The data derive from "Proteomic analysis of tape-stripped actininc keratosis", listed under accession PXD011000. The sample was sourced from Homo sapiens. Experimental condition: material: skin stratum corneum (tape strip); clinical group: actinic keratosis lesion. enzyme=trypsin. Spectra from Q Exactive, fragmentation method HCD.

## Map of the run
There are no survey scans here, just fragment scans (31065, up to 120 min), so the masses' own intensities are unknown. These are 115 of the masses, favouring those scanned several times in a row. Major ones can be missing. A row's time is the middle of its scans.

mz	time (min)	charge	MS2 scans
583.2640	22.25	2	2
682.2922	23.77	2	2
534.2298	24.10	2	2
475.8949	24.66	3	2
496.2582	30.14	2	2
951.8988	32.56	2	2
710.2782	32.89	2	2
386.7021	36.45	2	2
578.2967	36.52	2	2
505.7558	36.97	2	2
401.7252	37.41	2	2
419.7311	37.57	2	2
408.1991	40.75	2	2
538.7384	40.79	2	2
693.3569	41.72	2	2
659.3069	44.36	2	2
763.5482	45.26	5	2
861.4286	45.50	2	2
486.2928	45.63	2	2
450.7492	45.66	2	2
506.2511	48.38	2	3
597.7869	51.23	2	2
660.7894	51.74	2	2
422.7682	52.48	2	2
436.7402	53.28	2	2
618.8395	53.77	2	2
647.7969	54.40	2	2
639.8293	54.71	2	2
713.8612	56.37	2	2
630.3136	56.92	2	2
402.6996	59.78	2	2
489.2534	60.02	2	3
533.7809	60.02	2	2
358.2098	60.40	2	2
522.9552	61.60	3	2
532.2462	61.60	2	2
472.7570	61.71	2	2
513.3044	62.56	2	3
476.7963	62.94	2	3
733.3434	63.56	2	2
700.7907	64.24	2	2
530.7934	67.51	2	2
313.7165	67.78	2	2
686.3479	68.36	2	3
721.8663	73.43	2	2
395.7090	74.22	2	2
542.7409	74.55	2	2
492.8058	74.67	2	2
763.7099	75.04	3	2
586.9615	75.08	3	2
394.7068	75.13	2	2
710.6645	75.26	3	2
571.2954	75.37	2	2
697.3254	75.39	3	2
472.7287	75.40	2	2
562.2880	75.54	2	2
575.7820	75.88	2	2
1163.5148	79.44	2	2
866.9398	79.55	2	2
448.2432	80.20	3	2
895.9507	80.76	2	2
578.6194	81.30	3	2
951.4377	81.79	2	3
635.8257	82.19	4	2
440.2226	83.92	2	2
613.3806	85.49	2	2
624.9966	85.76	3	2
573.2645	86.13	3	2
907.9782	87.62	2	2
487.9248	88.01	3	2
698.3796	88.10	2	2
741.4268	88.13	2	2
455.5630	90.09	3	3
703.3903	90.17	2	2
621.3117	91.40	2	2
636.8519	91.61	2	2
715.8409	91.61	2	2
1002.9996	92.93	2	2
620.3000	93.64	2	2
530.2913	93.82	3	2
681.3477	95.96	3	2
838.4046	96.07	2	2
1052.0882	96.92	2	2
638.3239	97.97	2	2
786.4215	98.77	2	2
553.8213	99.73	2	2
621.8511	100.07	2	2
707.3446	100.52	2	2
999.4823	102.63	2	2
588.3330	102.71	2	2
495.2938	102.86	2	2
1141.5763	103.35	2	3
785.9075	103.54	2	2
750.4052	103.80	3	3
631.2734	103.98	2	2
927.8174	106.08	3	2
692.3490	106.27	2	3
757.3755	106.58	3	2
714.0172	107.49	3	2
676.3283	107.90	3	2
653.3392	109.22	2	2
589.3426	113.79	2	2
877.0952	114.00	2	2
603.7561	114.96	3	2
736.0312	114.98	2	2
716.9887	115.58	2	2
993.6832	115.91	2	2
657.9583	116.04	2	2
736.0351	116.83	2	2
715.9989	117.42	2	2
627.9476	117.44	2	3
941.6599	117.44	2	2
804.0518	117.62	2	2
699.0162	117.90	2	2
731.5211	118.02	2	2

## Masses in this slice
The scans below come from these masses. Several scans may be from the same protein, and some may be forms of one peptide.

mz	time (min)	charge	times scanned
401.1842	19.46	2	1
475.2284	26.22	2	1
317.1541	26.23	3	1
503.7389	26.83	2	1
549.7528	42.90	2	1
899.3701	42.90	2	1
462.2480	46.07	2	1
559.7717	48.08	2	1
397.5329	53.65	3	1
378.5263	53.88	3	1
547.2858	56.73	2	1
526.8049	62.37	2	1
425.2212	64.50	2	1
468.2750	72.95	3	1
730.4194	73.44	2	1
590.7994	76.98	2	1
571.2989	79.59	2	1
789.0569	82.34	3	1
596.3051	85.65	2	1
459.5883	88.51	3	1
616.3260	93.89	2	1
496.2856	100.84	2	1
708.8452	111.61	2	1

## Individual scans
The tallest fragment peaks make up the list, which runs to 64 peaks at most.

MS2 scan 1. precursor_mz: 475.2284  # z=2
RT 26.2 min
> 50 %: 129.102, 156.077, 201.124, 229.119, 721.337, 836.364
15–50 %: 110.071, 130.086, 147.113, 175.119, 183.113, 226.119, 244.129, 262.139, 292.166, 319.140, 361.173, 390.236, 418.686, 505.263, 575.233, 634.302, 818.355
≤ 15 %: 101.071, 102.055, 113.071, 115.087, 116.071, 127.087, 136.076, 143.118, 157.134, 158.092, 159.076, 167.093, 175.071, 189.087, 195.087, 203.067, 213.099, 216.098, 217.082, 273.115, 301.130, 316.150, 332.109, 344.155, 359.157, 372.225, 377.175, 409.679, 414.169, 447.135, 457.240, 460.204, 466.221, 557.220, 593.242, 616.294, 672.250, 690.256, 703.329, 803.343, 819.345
Peak annotations: immonium E 102.055 | y1-H2O 129.102 | y1-NH3 130.086 | y1 147.113 | int(DS-CO) 175.071 | int(SE-CO) 189.087 | a2 201.124 | int(DS) 203.067 | int(SE) 217.082 | b2 229.119 | y2-H2O 244.129 | y2 262.139 | b3 316.150 | int(DSE) 332.109 | int(DKD) 359.157 | y6++ 361.173 | y3-H2O 372.225 | y3 390.236 | y7-H2O++ 409.679 | y7++ 418.686 | int(DSED) 447.135 | int(SEDK) 460.204 | prec-H2O++ 466.221 | y4 505.263 | y5-H2O 616.294 | y5 634.302 | y6-H2O 703.329 | y6 721.337 | b7 803.343 | y7-H2O 818.355 | y7-NH3 819.345 | y7 836.364
Peptide call: LDSEDKDK, probability 99%
Protein: Elongation factor 2 (EEF2, P13639)

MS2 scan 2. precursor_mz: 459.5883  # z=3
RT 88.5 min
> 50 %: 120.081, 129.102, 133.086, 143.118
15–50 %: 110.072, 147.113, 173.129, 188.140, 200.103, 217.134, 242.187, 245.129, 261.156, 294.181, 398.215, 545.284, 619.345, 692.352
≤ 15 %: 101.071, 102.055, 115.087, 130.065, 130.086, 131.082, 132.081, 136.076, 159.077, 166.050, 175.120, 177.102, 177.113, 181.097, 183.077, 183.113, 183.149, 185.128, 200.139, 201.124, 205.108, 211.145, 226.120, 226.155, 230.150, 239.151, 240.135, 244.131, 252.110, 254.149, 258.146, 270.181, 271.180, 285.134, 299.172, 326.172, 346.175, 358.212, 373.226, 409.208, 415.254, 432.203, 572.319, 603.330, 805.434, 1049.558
Peak annotations: immonium Q 101.071 | immonium H 110.072 | immonium F 120.081 | y1-H2O 129.102 | y1-NH3 130.086 | y2++ 131.082 | y1 147.113 | b2-NH3 183.077 | b2 200.103 | y2-NH3 244.131 | y2 261.156 | int(PFL) 358.212 | int(KPF) 373.226 | y3 398.215 | int(FFH) 432.203 | y4 545.284 | b5 572.319 | y5 692.352 | y6 805.434 | y8 1049.558
Peptide call: AQKPFLFFHNK, probability 99%
Protein: Isoform 2 of Interleukin-36 beta (IL36B, Q9NZH7-2)

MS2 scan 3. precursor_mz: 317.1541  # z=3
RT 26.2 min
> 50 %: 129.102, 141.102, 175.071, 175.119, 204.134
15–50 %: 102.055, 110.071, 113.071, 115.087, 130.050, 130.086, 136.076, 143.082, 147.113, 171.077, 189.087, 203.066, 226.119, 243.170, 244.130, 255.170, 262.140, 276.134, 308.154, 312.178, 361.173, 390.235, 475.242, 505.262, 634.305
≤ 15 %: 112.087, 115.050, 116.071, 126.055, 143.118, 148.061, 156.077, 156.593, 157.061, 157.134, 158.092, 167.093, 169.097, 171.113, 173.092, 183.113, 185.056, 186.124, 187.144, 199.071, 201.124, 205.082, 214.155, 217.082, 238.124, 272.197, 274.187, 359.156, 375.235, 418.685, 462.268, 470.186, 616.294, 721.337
Same neutral mass as scan 1, in a different charge state and at about the same time. Shared peaks include that scan's y1, y2, y3, y4, y5, y6, y6++ and y7++.
Peak annotations: immonium E 102.055 | y1-H2O 129.102 | y1-NH3 130.086 | y1 147.113 | a2 201.124 | y2-H2O 244.130 | y2 262.140 | y6++ 361.173 | y3 390.235 | y7++ 418.685 | y4 505.262 | y5-H2O 616.294 | y5 634.305 | y6 721.337
Peptide call: LDSEDKDK, probability 99%
Protein: Elongation factor 2 (EEF2, P13639)

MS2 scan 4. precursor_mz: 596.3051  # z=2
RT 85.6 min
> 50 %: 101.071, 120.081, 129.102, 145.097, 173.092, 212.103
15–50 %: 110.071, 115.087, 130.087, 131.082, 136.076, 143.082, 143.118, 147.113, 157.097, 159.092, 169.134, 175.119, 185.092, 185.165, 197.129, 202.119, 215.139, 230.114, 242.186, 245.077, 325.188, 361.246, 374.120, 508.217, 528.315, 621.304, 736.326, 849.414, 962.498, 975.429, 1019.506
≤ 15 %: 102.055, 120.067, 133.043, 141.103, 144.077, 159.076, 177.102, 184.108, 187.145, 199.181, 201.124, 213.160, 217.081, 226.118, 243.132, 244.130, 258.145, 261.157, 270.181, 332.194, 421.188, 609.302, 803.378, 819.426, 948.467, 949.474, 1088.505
Peak annotations: a1 101.071 | y1-H2O 129.102 | y1-NH3 130.087 | immonium C(cam) 133.043 | y1 147.113 | a2 202.119 | b2-H2O 212.103 | b2 230.114 | y2-NH3 244.130 | y2 261.157 | b3-H2O 325.188 | y3 421.188 | y4 508.217 | y5 621.304 | y6 736.326 | y7 849.414 | y8 962.498
Peptide call: [Carbamidomethyl]-ATILDLSC[Carbamidomethyl]NK, probability 70%
Protein: Leucine-rich repeat-containing protein 59 (LRRC59, Q96AG4), if the peptide is right

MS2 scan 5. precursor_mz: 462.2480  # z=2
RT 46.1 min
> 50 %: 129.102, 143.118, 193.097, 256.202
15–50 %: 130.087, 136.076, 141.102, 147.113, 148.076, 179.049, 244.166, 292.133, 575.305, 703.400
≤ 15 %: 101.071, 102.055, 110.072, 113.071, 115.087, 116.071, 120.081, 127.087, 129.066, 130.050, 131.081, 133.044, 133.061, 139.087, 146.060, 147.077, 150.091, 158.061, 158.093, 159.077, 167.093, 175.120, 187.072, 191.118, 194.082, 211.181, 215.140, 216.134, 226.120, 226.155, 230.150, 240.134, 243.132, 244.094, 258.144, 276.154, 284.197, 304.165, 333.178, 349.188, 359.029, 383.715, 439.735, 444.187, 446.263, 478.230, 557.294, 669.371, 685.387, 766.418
Peak annotations: immonium E 102.055 | y1-H2O 129.102 | y1-NH3 130.087 | immonium Y 136.076 | y1 147.113 | a1 193.097 | y2-H2O 258.144 | y2 276.154 | y3 333.178 | b2 349.188 | y4 446.263 | b3 478.230 | y5-H2O 557.294 | y5 575.305 | y6-H2O 685.387 | y6 703.400
Peptide call: [Carbamidomethyl]-YKELGEK, probability 90%
Protein: Protein disulfide-isomerase A3 (PDIA3, P30101)

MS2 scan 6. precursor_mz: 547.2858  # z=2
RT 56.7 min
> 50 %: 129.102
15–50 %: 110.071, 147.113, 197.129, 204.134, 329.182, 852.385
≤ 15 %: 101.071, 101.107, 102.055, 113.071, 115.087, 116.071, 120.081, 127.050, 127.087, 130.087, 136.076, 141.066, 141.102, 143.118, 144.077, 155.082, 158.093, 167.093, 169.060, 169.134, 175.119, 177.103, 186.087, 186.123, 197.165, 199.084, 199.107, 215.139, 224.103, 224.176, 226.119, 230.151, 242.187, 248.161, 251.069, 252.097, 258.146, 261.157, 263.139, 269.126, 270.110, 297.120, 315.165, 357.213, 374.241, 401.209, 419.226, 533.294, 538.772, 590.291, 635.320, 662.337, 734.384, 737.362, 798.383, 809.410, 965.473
Peak annotations: immonium Q 101.071 | a1 101.107 | immonium F 120.081 | y1-H2O 129.102 | y1-NH3 130.087 | y1 147.113 | y2-H2O 186.123 | y2 204.134 | b2-H2O 224.176 | b2 242.187 | y3-NH3 315.165 | b3 357.213 | y4 419.226 | prec-NH3++ 538.772 | y6 590.291 | y7 737.362 | y8 852.385 | y9 965.473
Peptide call: KLDFGNSQGK, probability 99%
Protein: Gamma-glutamylcyclotransferase (GGCT, O75223)

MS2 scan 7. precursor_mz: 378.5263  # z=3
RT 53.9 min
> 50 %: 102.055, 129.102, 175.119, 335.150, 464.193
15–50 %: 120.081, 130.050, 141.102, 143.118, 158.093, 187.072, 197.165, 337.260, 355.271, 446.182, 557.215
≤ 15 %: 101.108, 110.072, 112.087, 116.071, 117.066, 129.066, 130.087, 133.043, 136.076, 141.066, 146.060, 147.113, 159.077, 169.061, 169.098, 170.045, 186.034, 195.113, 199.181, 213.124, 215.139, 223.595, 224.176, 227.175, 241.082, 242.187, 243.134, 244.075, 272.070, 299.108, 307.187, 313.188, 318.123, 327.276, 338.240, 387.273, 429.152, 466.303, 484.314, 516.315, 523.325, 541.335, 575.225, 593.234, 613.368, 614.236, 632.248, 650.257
Peak annotations: a1 101.108 | immonium E 102.055 | immonium R-NH3 112.087 | immonium C(cam) 133.043 | y1-NH3 158.093 | int(EG-CO) 159.077 | int(EG-H2O) 169.061 | y1 175.119 | int(EG) 187.072 | int(LL-CO) 199.181 | int(LE-CO) 215.139 | y3-H2O++ 223.595 | b2-H2O 224.176 | int(LL) 227.175 | b2 242.187 | int(LE) 243.134 | y2-NH3 318.123 | a3 327.276 | y2 335.150 | b3-H2O 337.260 | b3 355.271 | y3-H2O 446.182 | y3 464.193 | b4-H2O 466.303 | b4 484.314 | b5-H2O 523.325 | b5 541.335 | y4-H2O 575.225 | y4 593.234 | y5-H2O 632.248 | y5 650.257
Peptide call: KLLEGEEC[Carbamidomethyl]R, probability 99%
Protein: Keratin, type II cytoskeletal 2 epidermal (KRT2, P35908) (or a close relative)

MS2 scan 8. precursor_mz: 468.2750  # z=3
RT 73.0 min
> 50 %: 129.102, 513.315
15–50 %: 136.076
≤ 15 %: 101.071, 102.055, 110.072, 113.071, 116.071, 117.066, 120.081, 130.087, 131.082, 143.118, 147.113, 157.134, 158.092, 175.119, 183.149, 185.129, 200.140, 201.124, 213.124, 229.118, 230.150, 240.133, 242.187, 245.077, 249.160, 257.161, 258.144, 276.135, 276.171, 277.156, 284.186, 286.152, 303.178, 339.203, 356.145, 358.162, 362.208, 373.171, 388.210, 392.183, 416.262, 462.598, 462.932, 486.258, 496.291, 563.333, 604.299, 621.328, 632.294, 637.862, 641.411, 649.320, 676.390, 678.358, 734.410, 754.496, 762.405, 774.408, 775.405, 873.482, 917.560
Peak annotations: immonium Q 101.071 | immonium E 102.055 | immonium Y 136.076 | y1-NH3 158.092 | y1 175.119 | int(DL-CO) 201.124 | int(DL) 229.118 | a2 230.150 | b2-H2O 240.133 | int(LK) 242.187 | int(ED) 245.077 | int(LY-CO) 249.160 | y4++ 257.161 | b2 258.144 | int(LY) 277.156 | y2-NH3 286.152 | y2 303.178 | int(PIQ) 339.203 | b3-NH3 356.145 | int(EDL) 358.162 | b3 373.171 | int(DLY) 392.183 | y3 416.262 | prec-NH3+++ 462.598 | prec-NH3+++ M+1 462.932 | b4 486.258 | y4-NH3 496.291 | y4 513.315 | a5 621.328 | b5-NH3 632.294 | y10++ 637.862 | y5 641.411 | b5 649.320 | a6 734.410 | y6 754.496 | b6 762.405 | b7-NH3 873.482 | y7 917.560
Peptide call: KEDLYLKPIQR, probability 99%
Protein: Elongation factor 2 (EEF2, P13639)

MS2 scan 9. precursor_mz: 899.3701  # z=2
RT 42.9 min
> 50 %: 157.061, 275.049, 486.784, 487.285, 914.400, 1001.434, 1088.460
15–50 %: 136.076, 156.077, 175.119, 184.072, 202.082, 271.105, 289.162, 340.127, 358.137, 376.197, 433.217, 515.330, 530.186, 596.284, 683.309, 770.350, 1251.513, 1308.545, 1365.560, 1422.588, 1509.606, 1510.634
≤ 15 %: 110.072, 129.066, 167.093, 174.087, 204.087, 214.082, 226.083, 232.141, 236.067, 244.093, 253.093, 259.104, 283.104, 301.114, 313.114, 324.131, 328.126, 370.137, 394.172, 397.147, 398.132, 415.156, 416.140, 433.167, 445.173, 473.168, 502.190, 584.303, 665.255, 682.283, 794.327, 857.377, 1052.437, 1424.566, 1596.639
Peak annotations: immonium Y 136.076 | a2 174.087 | y1 175.119 | b2-H2O 184.072 | b2 202.082 | y2 232.141 | int(SGGG) 259.104 | b3-H2O 271.105 | y3 289.162 | b4-H2O 358.137 | y4 376.197 | b5-H2O 415.156 | b5 433.167 | y5 433.217 | y6 596.284 | y7 683.309 | y8 770.350 | y9 857.377 | y10 914.400 | y11 1001.434 | y12 1088.460 | y13 1251.513 | y14 1308.545 | y15 1365.560 | y16 1422.588 | y17 1509.606 | y18 1596.639
Peptide call: [Carbamidomethyl]-GSSSGGGYSSGSSSYGSGGR, probability 50%
Protein: Keratin, type II cytoskeletal 2 epidermal (KRT2, P35908) (or a close relative), if the peptide is right

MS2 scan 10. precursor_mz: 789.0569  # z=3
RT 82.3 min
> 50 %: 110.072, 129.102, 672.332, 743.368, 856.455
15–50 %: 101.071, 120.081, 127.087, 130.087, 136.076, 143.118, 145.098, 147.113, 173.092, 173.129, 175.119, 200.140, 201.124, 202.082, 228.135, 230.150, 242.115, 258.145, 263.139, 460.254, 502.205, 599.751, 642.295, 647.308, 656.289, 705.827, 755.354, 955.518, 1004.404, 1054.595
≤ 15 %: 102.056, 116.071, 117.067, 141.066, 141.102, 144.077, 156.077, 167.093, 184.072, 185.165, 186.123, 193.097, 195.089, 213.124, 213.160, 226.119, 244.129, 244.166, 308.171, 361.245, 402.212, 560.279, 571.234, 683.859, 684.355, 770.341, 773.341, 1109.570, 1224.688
Peak annotations: immonium Q 101.071 | immonium E 102.056 | immonium H 110.072 | a1 117.067 | immonium Y 136.076 | int(HG-CO) 167.093 | y1 175.119 | b2-H2O 184.072 | int(LV-CO) 185.165 | int(HG) 195.089 | b2 202.082 | int(LV) 213.160 | int(HGL) 308.171 | y4 460.254 | b4 502.205 | b10++ 571.234 | b11++ 599.751 | b12++ 656.289 | y6 672.332 | b13++ 705.827 | y7 743.368 | b14++ 755.354 | y8 856.455 | y9 955.518 | b9 1004.404 | y10 1054.595 | y12 1224.688
Peptide call: [Carbamidomethyl]-SGYHQSASEHGLVVIAPDTSPR, probability 65%
Protein: S-formylglutathione hydrolase (ESD, P10768), if the peptide is right

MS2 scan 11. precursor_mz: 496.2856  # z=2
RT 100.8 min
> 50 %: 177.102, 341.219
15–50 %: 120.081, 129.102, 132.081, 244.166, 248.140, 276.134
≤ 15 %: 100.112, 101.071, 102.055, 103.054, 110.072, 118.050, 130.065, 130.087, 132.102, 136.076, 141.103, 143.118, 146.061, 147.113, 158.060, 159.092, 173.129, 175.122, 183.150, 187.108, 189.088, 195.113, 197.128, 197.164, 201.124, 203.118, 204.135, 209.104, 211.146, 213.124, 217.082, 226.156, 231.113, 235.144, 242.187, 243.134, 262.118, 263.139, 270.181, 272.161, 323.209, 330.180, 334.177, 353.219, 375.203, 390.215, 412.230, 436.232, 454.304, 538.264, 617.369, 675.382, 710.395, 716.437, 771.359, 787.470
Peak annotations: immonium F 120.081 | y1-H2O 129.102 | y1-NH3 130.087 | immonium Y 136.076 | y1 147.113 | a1 177.102 | int(LP-CO) 183.150 | int(PP) 195.113 | int(LP) 211.146 | y2-H2O 226.156 | int(VY-CO) 235.144 | y2 244.166 | a2 248.140 | int(VY) 263.139 | b2 276.134 | y3-H2O 323.209 | int(AVY) 334.177 | y3 341.219 | b3 375.203 | y4 454.304 | b4 538.264 | y5 617.369 | y6 716.437 | y7 787.470
Peptide call: [Carbamidomethyl]-FAVYLPPK, probability 90%
Protein: S-formylglutathione hydrolase (ESD, P10768)

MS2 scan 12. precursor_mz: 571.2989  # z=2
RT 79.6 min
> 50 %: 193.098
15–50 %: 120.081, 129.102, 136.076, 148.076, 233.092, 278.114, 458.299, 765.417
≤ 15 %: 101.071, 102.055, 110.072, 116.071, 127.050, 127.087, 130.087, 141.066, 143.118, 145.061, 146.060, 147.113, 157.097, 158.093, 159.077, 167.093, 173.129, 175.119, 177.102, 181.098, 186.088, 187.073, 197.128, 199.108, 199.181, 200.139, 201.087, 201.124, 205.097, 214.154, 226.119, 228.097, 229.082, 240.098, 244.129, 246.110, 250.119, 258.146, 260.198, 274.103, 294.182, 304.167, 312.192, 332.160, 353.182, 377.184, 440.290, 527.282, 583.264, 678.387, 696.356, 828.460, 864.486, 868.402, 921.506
Peak annotations: int(SG-H2O) 127.050 | y1-H2O 129.102 | y1-NH3 130.087 | immonium Y 136.076 | int(SG) 145.061 | y1 147.113 | int(GV) 157.097 | int(PT-H2O) 181.098 | a1 193.098 | int(PT) 199.108 | int(GVS-H2O) 226.119 | int(GVS) 244.129 | a2 250.119 | y2 260.198 | b2 278.114 | int(PTL-H2O) 294.182 | int(PTL) 312.192 | b3 377.184 | y4-H2O 440.290 | y4 458.299 | y6 678.387 | y7 765.417 | y8 864.486 | y9 921.506
Peptide call: [Carbamidomethyl]-YGVSGYPTLK, probability 85%
Protein: Protein disulfide-isomerase A3 (PDIA3, P30101)

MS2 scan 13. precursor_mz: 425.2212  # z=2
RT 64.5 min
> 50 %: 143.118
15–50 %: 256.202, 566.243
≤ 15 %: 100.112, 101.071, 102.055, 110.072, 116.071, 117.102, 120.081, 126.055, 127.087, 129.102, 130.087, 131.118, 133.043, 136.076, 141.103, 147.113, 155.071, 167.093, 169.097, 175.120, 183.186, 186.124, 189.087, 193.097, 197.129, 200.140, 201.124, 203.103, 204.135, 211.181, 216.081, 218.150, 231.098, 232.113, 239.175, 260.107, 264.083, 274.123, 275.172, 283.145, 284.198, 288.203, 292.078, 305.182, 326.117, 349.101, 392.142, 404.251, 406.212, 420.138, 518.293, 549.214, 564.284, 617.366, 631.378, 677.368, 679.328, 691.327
Peak annotations: y1-H2O 129.102 | y1-NH3 130.087 | immonium C(cam) 133.043 | a1 143.118 | y1 147.113 | y2-H2O 200.140 | y2-NH3 201.124 | y2 218.150 | a2 256.202 | int(MGA) 260.107 | int(C[Carbamidomethyl]M-CO) 264.083 | int(IC[Carbamidomethyl]) 274.123 | y3 275.172 | b2 284.198 | int(C[Carbamidomethyl]M) 292.078 | int(C[Carbamidomethyl]MG) 349.101 | y4 406.212 | int(C[Carbamidomethyl]MGA) 420.138 | y5-NH3 549.214 | y5 566.243 | y6 679.328
Peptide call: [Carbamidomethyl]-IIC[Carbamidomethyl]MGAK, probability 90%
Protein: Gamma-glutamylcyclotransferase (GGCT, O75223)

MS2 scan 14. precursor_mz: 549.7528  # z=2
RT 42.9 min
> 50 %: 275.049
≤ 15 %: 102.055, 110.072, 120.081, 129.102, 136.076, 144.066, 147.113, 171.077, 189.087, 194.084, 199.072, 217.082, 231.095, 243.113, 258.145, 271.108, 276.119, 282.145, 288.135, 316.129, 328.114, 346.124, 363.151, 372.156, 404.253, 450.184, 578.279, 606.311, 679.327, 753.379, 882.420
Peak annotations: immonium E 102.055 | immonium F 120.081 | y1-H2O 129.102 | y1 147.113 | a2 189.087 | b2-H2O 199.072 | b2 217.082 | y2-H2O 258.145 | b3-H2O 328.114 | b3 346.124 | y3 404.253 | y5 606.311 | y6 753.379 | y7 882.420
Peptide call: DTEFSDKEK, probability 99%
Protein: Isoform 2 of Interleukin-36 beta (IL36B, Q9NZH7-2) (or a close relative)

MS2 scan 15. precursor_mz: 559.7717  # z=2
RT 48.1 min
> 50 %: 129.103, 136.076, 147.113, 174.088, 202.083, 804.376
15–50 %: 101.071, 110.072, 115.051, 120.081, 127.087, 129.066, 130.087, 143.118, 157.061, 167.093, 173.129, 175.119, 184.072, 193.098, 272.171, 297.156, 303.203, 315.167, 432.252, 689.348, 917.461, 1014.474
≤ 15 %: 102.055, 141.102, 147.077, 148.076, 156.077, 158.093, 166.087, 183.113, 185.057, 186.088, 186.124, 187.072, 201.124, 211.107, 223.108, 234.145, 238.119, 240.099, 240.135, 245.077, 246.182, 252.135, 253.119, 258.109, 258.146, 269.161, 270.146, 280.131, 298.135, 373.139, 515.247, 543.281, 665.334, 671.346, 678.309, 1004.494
Peak annotations: immonium Q 101.071 | immonium E 102.055 | y1-H2O 129.103 | y1-NH3 130.087 | y1 147.113 | int(SL-CO) 173.129 | a2 174.088 | int(SL-H2O) 183.113 | b2-H2O 184.072 | b2-NH3 185.057 | int(EG) 187.072 | int(SL) 201.124 | b2 202.083 | int(EQ-H2O) 240.099 | int(DE) 245.077 | y2 246.182 | int(EQ) 258.109 | b3-H2O 297.156 | y3 303.203 | b3 315.167 | int(DEQ) 373.139 | y5-NH3 543.281 | y6 689.348 | y7 804.376 | y8 917.461 | y9 1004.494
Peptide call: NSLDEQEGVK, probability 99%
Protein: Gamma-glutamylcyclotransferase (GGCT, O75223)

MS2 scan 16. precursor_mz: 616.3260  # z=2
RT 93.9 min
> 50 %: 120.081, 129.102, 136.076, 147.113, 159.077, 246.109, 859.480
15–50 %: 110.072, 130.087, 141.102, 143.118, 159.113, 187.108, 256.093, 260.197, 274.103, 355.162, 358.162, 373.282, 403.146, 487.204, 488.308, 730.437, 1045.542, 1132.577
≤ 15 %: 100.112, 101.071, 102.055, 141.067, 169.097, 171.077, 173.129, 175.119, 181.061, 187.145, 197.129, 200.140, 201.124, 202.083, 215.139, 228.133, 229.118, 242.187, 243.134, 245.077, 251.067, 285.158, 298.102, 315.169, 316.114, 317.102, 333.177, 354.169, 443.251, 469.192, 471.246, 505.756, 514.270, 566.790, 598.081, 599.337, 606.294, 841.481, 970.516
Peak annotations: immonium E 102.055 | y1-H2O 129.102 | y1-NH3 130.087 | y1 147.113 | a2 159.113 | b2-H2O 169.097 | b2 187.108 | y2-H2O 242.187 | y2 260.197 | b3-H2O 355.162 | int(IED) 358.162 | y3 373.282 | int(SE[Carbamidomethyl]E) 403.146 | int(IEDI) 471.246 | int(EIED) 487.204 | y4 488.308 | y8-H2O++ 514.270 | y9++ 566.790 | y5-H2O 599.337 | y6 730.437 | y7 859.480 | y8 1045.542 | y9 1132.577
Peptide call: VSE[Carbamidomethyl]EIEDIIK, probability 75%
Protein: Gamma-glutamylcyclotransferase (GGCT, O75223), if the peptide is right

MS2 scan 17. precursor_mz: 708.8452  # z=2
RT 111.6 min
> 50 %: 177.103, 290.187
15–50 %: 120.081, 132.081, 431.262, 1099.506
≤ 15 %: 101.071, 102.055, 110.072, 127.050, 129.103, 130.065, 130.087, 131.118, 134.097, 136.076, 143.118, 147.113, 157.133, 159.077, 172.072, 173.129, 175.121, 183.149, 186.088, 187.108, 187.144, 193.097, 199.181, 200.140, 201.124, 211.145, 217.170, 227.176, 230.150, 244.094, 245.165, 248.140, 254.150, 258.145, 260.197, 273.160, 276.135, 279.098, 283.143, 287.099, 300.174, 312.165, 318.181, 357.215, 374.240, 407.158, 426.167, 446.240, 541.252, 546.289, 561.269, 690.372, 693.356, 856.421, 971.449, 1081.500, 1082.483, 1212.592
Peak annotations: immonium Q 101.071 | immonium F 120.081 | y1-H2O 129.103 | y1-NH3 130.087 | immonium Y 136.076 | y1 147.113 | int(GN) 172.072 | a1 177.103 | int(QD) 244.094 | y2 260.197 | int(DY) 279.098 | int(DGN) 287.099 | a2 290.187 | b2-H2O 300.174 | b2 318.181 | y3-NH3 357.215 | y3 374.240 | int(QDY) 407.158 | int(DYF) 426.167 | y4 431.262 | b3 446.240 | y9-H2O++ 541.252 | y5 546.289 | b4 561.269 | y6 693.356 | y7 856.421 | y8 971.449 | y9-H2O 1081.500 | y9-NH3 1082.483 | y9 1099.506 | y10 1212.592
Peptide call: [Carbamidomethyl]-FLQDYFDGNLK, probability 80%
Protein: Protein disulfide-isomerase A3 (PDIA3, P30101), if the peptide is right

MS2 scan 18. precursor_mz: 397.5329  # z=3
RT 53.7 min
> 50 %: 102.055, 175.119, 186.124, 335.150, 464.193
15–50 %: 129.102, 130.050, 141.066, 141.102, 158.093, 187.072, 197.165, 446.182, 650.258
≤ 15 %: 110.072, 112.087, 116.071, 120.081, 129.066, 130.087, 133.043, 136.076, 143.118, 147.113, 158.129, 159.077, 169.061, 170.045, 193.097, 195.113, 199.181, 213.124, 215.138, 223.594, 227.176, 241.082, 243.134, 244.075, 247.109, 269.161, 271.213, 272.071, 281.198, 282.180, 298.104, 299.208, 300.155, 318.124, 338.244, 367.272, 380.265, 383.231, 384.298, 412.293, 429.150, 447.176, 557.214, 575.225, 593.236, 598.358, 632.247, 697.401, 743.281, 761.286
Compared with scan 7, this peptide measures about 57.02 Da heavier. The peaks in common include scan 7's y1, y2, y3, y4 and y5. Shifted by that mass: scan 7's b2 to 299.208, b3 to 412.293, b5 to 598.358.
Peak annotations: immonium E 102.055 | immonium R-NH3 112.087 | immonium C(cam) 133.043 | b2-H2O++ 141.102 | y1-NH3 158.093 | a1 158.129 | int(EG-CO) 159.077 | int(EG-H2O) 169.061 | y1 175.119 | b1 186.124 | int(EG) 187.072 | int(LL-CO) 199.181 | int(LE-CO) 215.138 | y3-H2O++ 223.594 | int(LL) 227.176 | int(LE) 243.134 | a2 271.213 | b2-H2O 281.198 | b2-NH3 282.180 | b2 299.208 | int(LEG) 300.155 | y2-NH3 318.124 | y2 335.150 | a3 384.298 | b3 412.293 | y3-H2O 446.182 | y3 464.193 | y4-H2O 575.225 | y4 593.236 | b5 598.358 | y5-H2O 632.247 | y5 650.258 | y6-H2O 761.286
Peptide call: [Carbamidomethyl]-KLLEGEEC[Carbamidomethyl]R, probability 90%
Protein: Keratin, type II cytoskeletal 2 epidermal (KRT2, P35908) (or a close relative)

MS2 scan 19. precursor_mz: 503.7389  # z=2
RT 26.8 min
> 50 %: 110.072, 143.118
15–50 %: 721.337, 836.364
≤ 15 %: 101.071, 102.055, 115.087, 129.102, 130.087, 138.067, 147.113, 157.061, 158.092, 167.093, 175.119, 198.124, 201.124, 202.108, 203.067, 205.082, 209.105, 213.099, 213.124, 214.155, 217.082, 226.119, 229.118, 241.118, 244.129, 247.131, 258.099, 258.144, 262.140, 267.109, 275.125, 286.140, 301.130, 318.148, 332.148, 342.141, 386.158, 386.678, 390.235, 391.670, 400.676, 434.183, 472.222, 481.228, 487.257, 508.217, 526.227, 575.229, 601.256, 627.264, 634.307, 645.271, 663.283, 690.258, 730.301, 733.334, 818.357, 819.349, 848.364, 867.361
Compared with scan 1, this peptide measures about 57.02 Da heavier. Shared peaks include scan 1's y1, y2, y3, y5, y6 and y7. Moved by the same mass: scan 1's b2 to 286.140.
Peak annotations: immonium E 102.055 | y1-H2O 129.102 | y1-NH3 130.087 | a1 143.118 | y1 147.113 | int(DS) 203.067 | int(SE) 217.082 | y2-H2O 244.129 | a2 258.144 | y2 262.140 | b2 286.140 | y3 390.235 | y5 634.307 | y6 721.337 | y7-H2O 818.357 | y7 836.364
Peptide call: [Carbamidomethyl]-LDSEDKDK, probability 90%
Protein: Elongation factor 2 (EEF2, P13639)

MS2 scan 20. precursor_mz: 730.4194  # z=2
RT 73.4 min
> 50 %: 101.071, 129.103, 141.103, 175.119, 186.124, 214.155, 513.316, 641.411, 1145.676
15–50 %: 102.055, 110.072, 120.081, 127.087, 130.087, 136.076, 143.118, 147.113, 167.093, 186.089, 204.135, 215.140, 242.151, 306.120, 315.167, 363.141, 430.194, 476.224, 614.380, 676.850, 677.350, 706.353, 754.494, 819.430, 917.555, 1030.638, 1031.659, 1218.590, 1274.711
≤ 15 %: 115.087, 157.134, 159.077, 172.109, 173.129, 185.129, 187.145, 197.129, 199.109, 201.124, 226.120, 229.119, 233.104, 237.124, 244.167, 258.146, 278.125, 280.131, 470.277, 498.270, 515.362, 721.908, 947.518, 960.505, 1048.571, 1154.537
Against scan 8, the neutral mass is about 57.02 Da heavier. Recurring here: that scan's y1, y4, y5, y6 and y7. Moved by the same mass: that scan's b2 to 315.167, b3 to 430.194, b6 to 819.430.
Peak annotations: immonium Q 101.071 | immonium E 102.055 | immonium Y 136.076 | y1 175.119 | b1 186.124 | b2 315.167 | b3 430.194 | y4 513.316 | y5 641.411 | prec-NH3++ 721.908 | y6 754.494 | b6 819.430 | y7 917.555 | b7 947.518 | y8 1030.638 | y9 1145.676 | y10 1274.711
Peptide call: [Carbamidomethyl]-KEDLYLKPIQR, probability 80% or K[Carbamidomethyl]EDLYLKPIQR, probability 10%
The site of the modification is ambiguous.
Protein: Elongation factor 2 (EEF2, P13639)

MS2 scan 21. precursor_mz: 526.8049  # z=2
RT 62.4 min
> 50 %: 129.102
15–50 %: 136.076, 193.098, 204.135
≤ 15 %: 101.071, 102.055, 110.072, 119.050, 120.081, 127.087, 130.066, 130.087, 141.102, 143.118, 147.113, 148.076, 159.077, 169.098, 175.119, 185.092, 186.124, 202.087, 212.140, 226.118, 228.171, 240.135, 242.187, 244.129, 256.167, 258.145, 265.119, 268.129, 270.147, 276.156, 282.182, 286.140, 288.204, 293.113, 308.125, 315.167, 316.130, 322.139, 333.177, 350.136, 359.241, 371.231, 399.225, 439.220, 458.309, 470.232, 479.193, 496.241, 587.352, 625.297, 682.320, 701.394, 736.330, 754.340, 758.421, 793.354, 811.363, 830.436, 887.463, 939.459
Peak annotations: immonium E 102.055 | y1-H2O 129.102 | y1-NH3 130.087 | immonium Y 136.076 | y1 147.113 | b2 242.187 | y2-H2O 258.145 | y2 276.156 | y3 439.220 | int(WYE) 479.193 | y4 625.297 | y5 682.320
Peptide call: KIKGWYEK selected as M+1, probability 90%
Protein: Keratin, type I cytoskeletal 27 (KRT27, Q7Z3Y8) (or a close relative)

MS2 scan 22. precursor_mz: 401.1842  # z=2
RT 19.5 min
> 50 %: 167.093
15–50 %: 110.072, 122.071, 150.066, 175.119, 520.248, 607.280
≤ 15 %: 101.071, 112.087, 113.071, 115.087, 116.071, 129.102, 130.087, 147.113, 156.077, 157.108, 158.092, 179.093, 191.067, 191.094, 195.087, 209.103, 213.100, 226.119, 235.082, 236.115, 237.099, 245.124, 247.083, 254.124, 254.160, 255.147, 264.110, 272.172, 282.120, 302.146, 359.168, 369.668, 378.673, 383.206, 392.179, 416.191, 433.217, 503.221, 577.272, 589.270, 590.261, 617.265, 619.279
Peak annotations: immonium H 110.072 | immonium R-NH3 112.087 | y1-H2O 157.108 | y1-NH3 158.092 | a1 167.093 | y1 175.119 | b1 195.087 | y2-NH3 245.124 | a2 254.124 | b2-H2O 264.110 | b2 282.120 | y3-NH3 302.146 | y4-NH3 359.168 | prec-H2O++ 392.179 | y5-NH3 416.191 | y5 433.217 | y6-NH3 503.221 | y6 520.248 | y7-H2O 589.270 | y7 607.280
Peptide call: [Carbamidomethyl]-HSSGGGSR, probability 65% or H[Carbamidomethyl]SSGGGSR, probability 25%
The site of the modification is ambiguous.
Protein: Keratin, type II cytoskeletal 2 epidermal (KRT2, P35908) (or a close relative)

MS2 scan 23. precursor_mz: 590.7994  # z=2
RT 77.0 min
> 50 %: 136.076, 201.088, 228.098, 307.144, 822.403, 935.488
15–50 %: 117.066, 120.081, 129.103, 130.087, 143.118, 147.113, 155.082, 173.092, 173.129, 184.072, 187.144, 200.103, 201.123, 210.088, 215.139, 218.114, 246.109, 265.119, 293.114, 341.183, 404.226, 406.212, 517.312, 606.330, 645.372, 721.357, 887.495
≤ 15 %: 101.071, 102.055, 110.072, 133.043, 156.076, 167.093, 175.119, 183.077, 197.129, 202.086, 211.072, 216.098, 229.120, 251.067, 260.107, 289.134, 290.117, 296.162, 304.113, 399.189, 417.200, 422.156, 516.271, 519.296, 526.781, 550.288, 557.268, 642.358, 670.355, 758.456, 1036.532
Peak annotations: a1 117.066 | y1-H2O 129.103 | y1-NH3 130.087 | immonium C(cam) 133.043 | y1 147.113 | int(SL-CO) 173.129 | int(TL-CO) 187.144 | int(TL-H2O) 197.129 | int(SL) 201.123 | int(TL) 215.139 | a2 218.114 | b2-H2O 228.098 | b2 246.109 | int(VC[Carbamidomethyl]) 260.107 | y2-H2O 289.134 | y2-NH3 290.117 | int(TDS) 304.113 | y2 307.144 | b3-H2O 341.183 | y3 406.212 | int(LTDS) 417.200 | y4 519.296 | y5 606.330 | y6 721.357 | y7 822.403 | y8 935.488 | y9 1036.532
Peptide call: [Carbamidomethyl]-STLTDSLVC[Carbamidomethyl]K, probability 85%
Protein: Elongation factor 2 (EEF2, P13639)

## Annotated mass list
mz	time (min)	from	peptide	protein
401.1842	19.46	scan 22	[Carbamidomethyl]-HSSGGGSR (site uncertain)	KRT2 (or a close relative)
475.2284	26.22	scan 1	LDSEDKDK	EEF2
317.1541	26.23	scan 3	LDSEDKDK	EEF2
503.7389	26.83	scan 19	[Carbamidomethyl]-LDSEDKDK	EEF2
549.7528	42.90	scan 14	DTEFSDKEK	IL36B (or a close relative)
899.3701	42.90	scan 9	[Carbamidomethyl]-GSSSGGGYSSGSSSYGSGGR (uncertain)	KRT2 (or a close relative), if the peptide is right
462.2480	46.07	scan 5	[Carbamidomethyl]-YKELGEK	PDIA3
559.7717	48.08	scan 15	NSLDEQEGVK	GGCT
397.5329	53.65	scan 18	[Carbamidomethyl]-KLLEGEEC[Carbamidomethyl]R	KRT2 (or a close relative)
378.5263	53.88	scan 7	KLLEGEEC[Carbamidomethyl]R	KRT2 (or a close relative)
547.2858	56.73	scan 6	KLDFGNSQGK	GGCT
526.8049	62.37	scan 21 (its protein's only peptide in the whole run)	KIKGWYEK selected as M+1	KRT27 (or a close relative) (rests on one peptide)
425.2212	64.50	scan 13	[Carbamidomethyl]-IIC[Carbamidomethyl]MGAK	GGCT
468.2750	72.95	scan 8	KEDLYLKPIQR	EEF2
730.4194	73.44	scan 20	[Carbamidomethyl]-KEDLYLKPIQR (site uncertain)	EEF2
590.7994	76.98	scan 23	[Carbamidomethyl]-STLTDSLVC[Carbamidomethyl]K	EEF2
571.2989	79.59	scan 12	[Carbamidomethyl]-YGVSGYPTLK	PDIA3
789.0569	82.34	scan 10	[Carbamidomethyl]-SGYHQSASEHGLVVIAPDTSPR (uncertain)	ESD, if the peptide is right
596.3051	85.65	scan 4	[Carbamidomethyl]-ATILDLSC[Carbamidomethyl]NK (uncertain)	LRRC59, if the peptide is right
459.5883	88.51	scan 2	AQKPFLFFHNK	IL36B
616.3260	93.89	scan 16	VSE[Carbamidomethyl]EIEDIIK (uncertain)	GGCT, if the peptide is right
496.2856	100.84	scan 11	[Carbamidomethyl]-FAVYLPPK	ESD
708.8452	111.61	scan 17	[Carbamidomethyl]-FLQDYFDGNLK (uncertain)	PDIA3, if the peptide is right

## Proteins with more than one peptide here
- Scans 1, 3, 8, 19, 20 and 23: 3 peptides of Elongation factor 2 (EEF2, P13639). These scans cover residues 33-42, 323-330 and 439-449 of its 858 residues.
- Scans 2 and 14: 2 peptides of Isoform 2 of Interleukin-36 beta (IL36B, Q9NZH7-2). These scans cover residues 50-58 and 100-110 of its 157 residues. 1 of the peptides could also come from a close relative.
- Scans 5 and 12: 2 peptides of Protein disulfide-isomerase A3 (PDIA3, P30101). These scans cover residues 95-104 and 416-422 of its 505 residues. Scan 17 may belong here too.
- Scans 6, 13 and 15: 3 peptides of Gamma-glutamylcyclotransferase (GGCT, O75223). These scans cover residues 50-59, 92-101 and 142-148 of its 188 residues. Scan 16 may belong here too.
- Scans 7, 18 and 22: 2 peptides of Keratin, type II cytoskeletal 2 epidermal (KRT2, P35908). These scans cover residues 482-490 and 596-603 of its 639 residues. 1 of the peptides could also come from a close relative. Scan 9 may belong here too.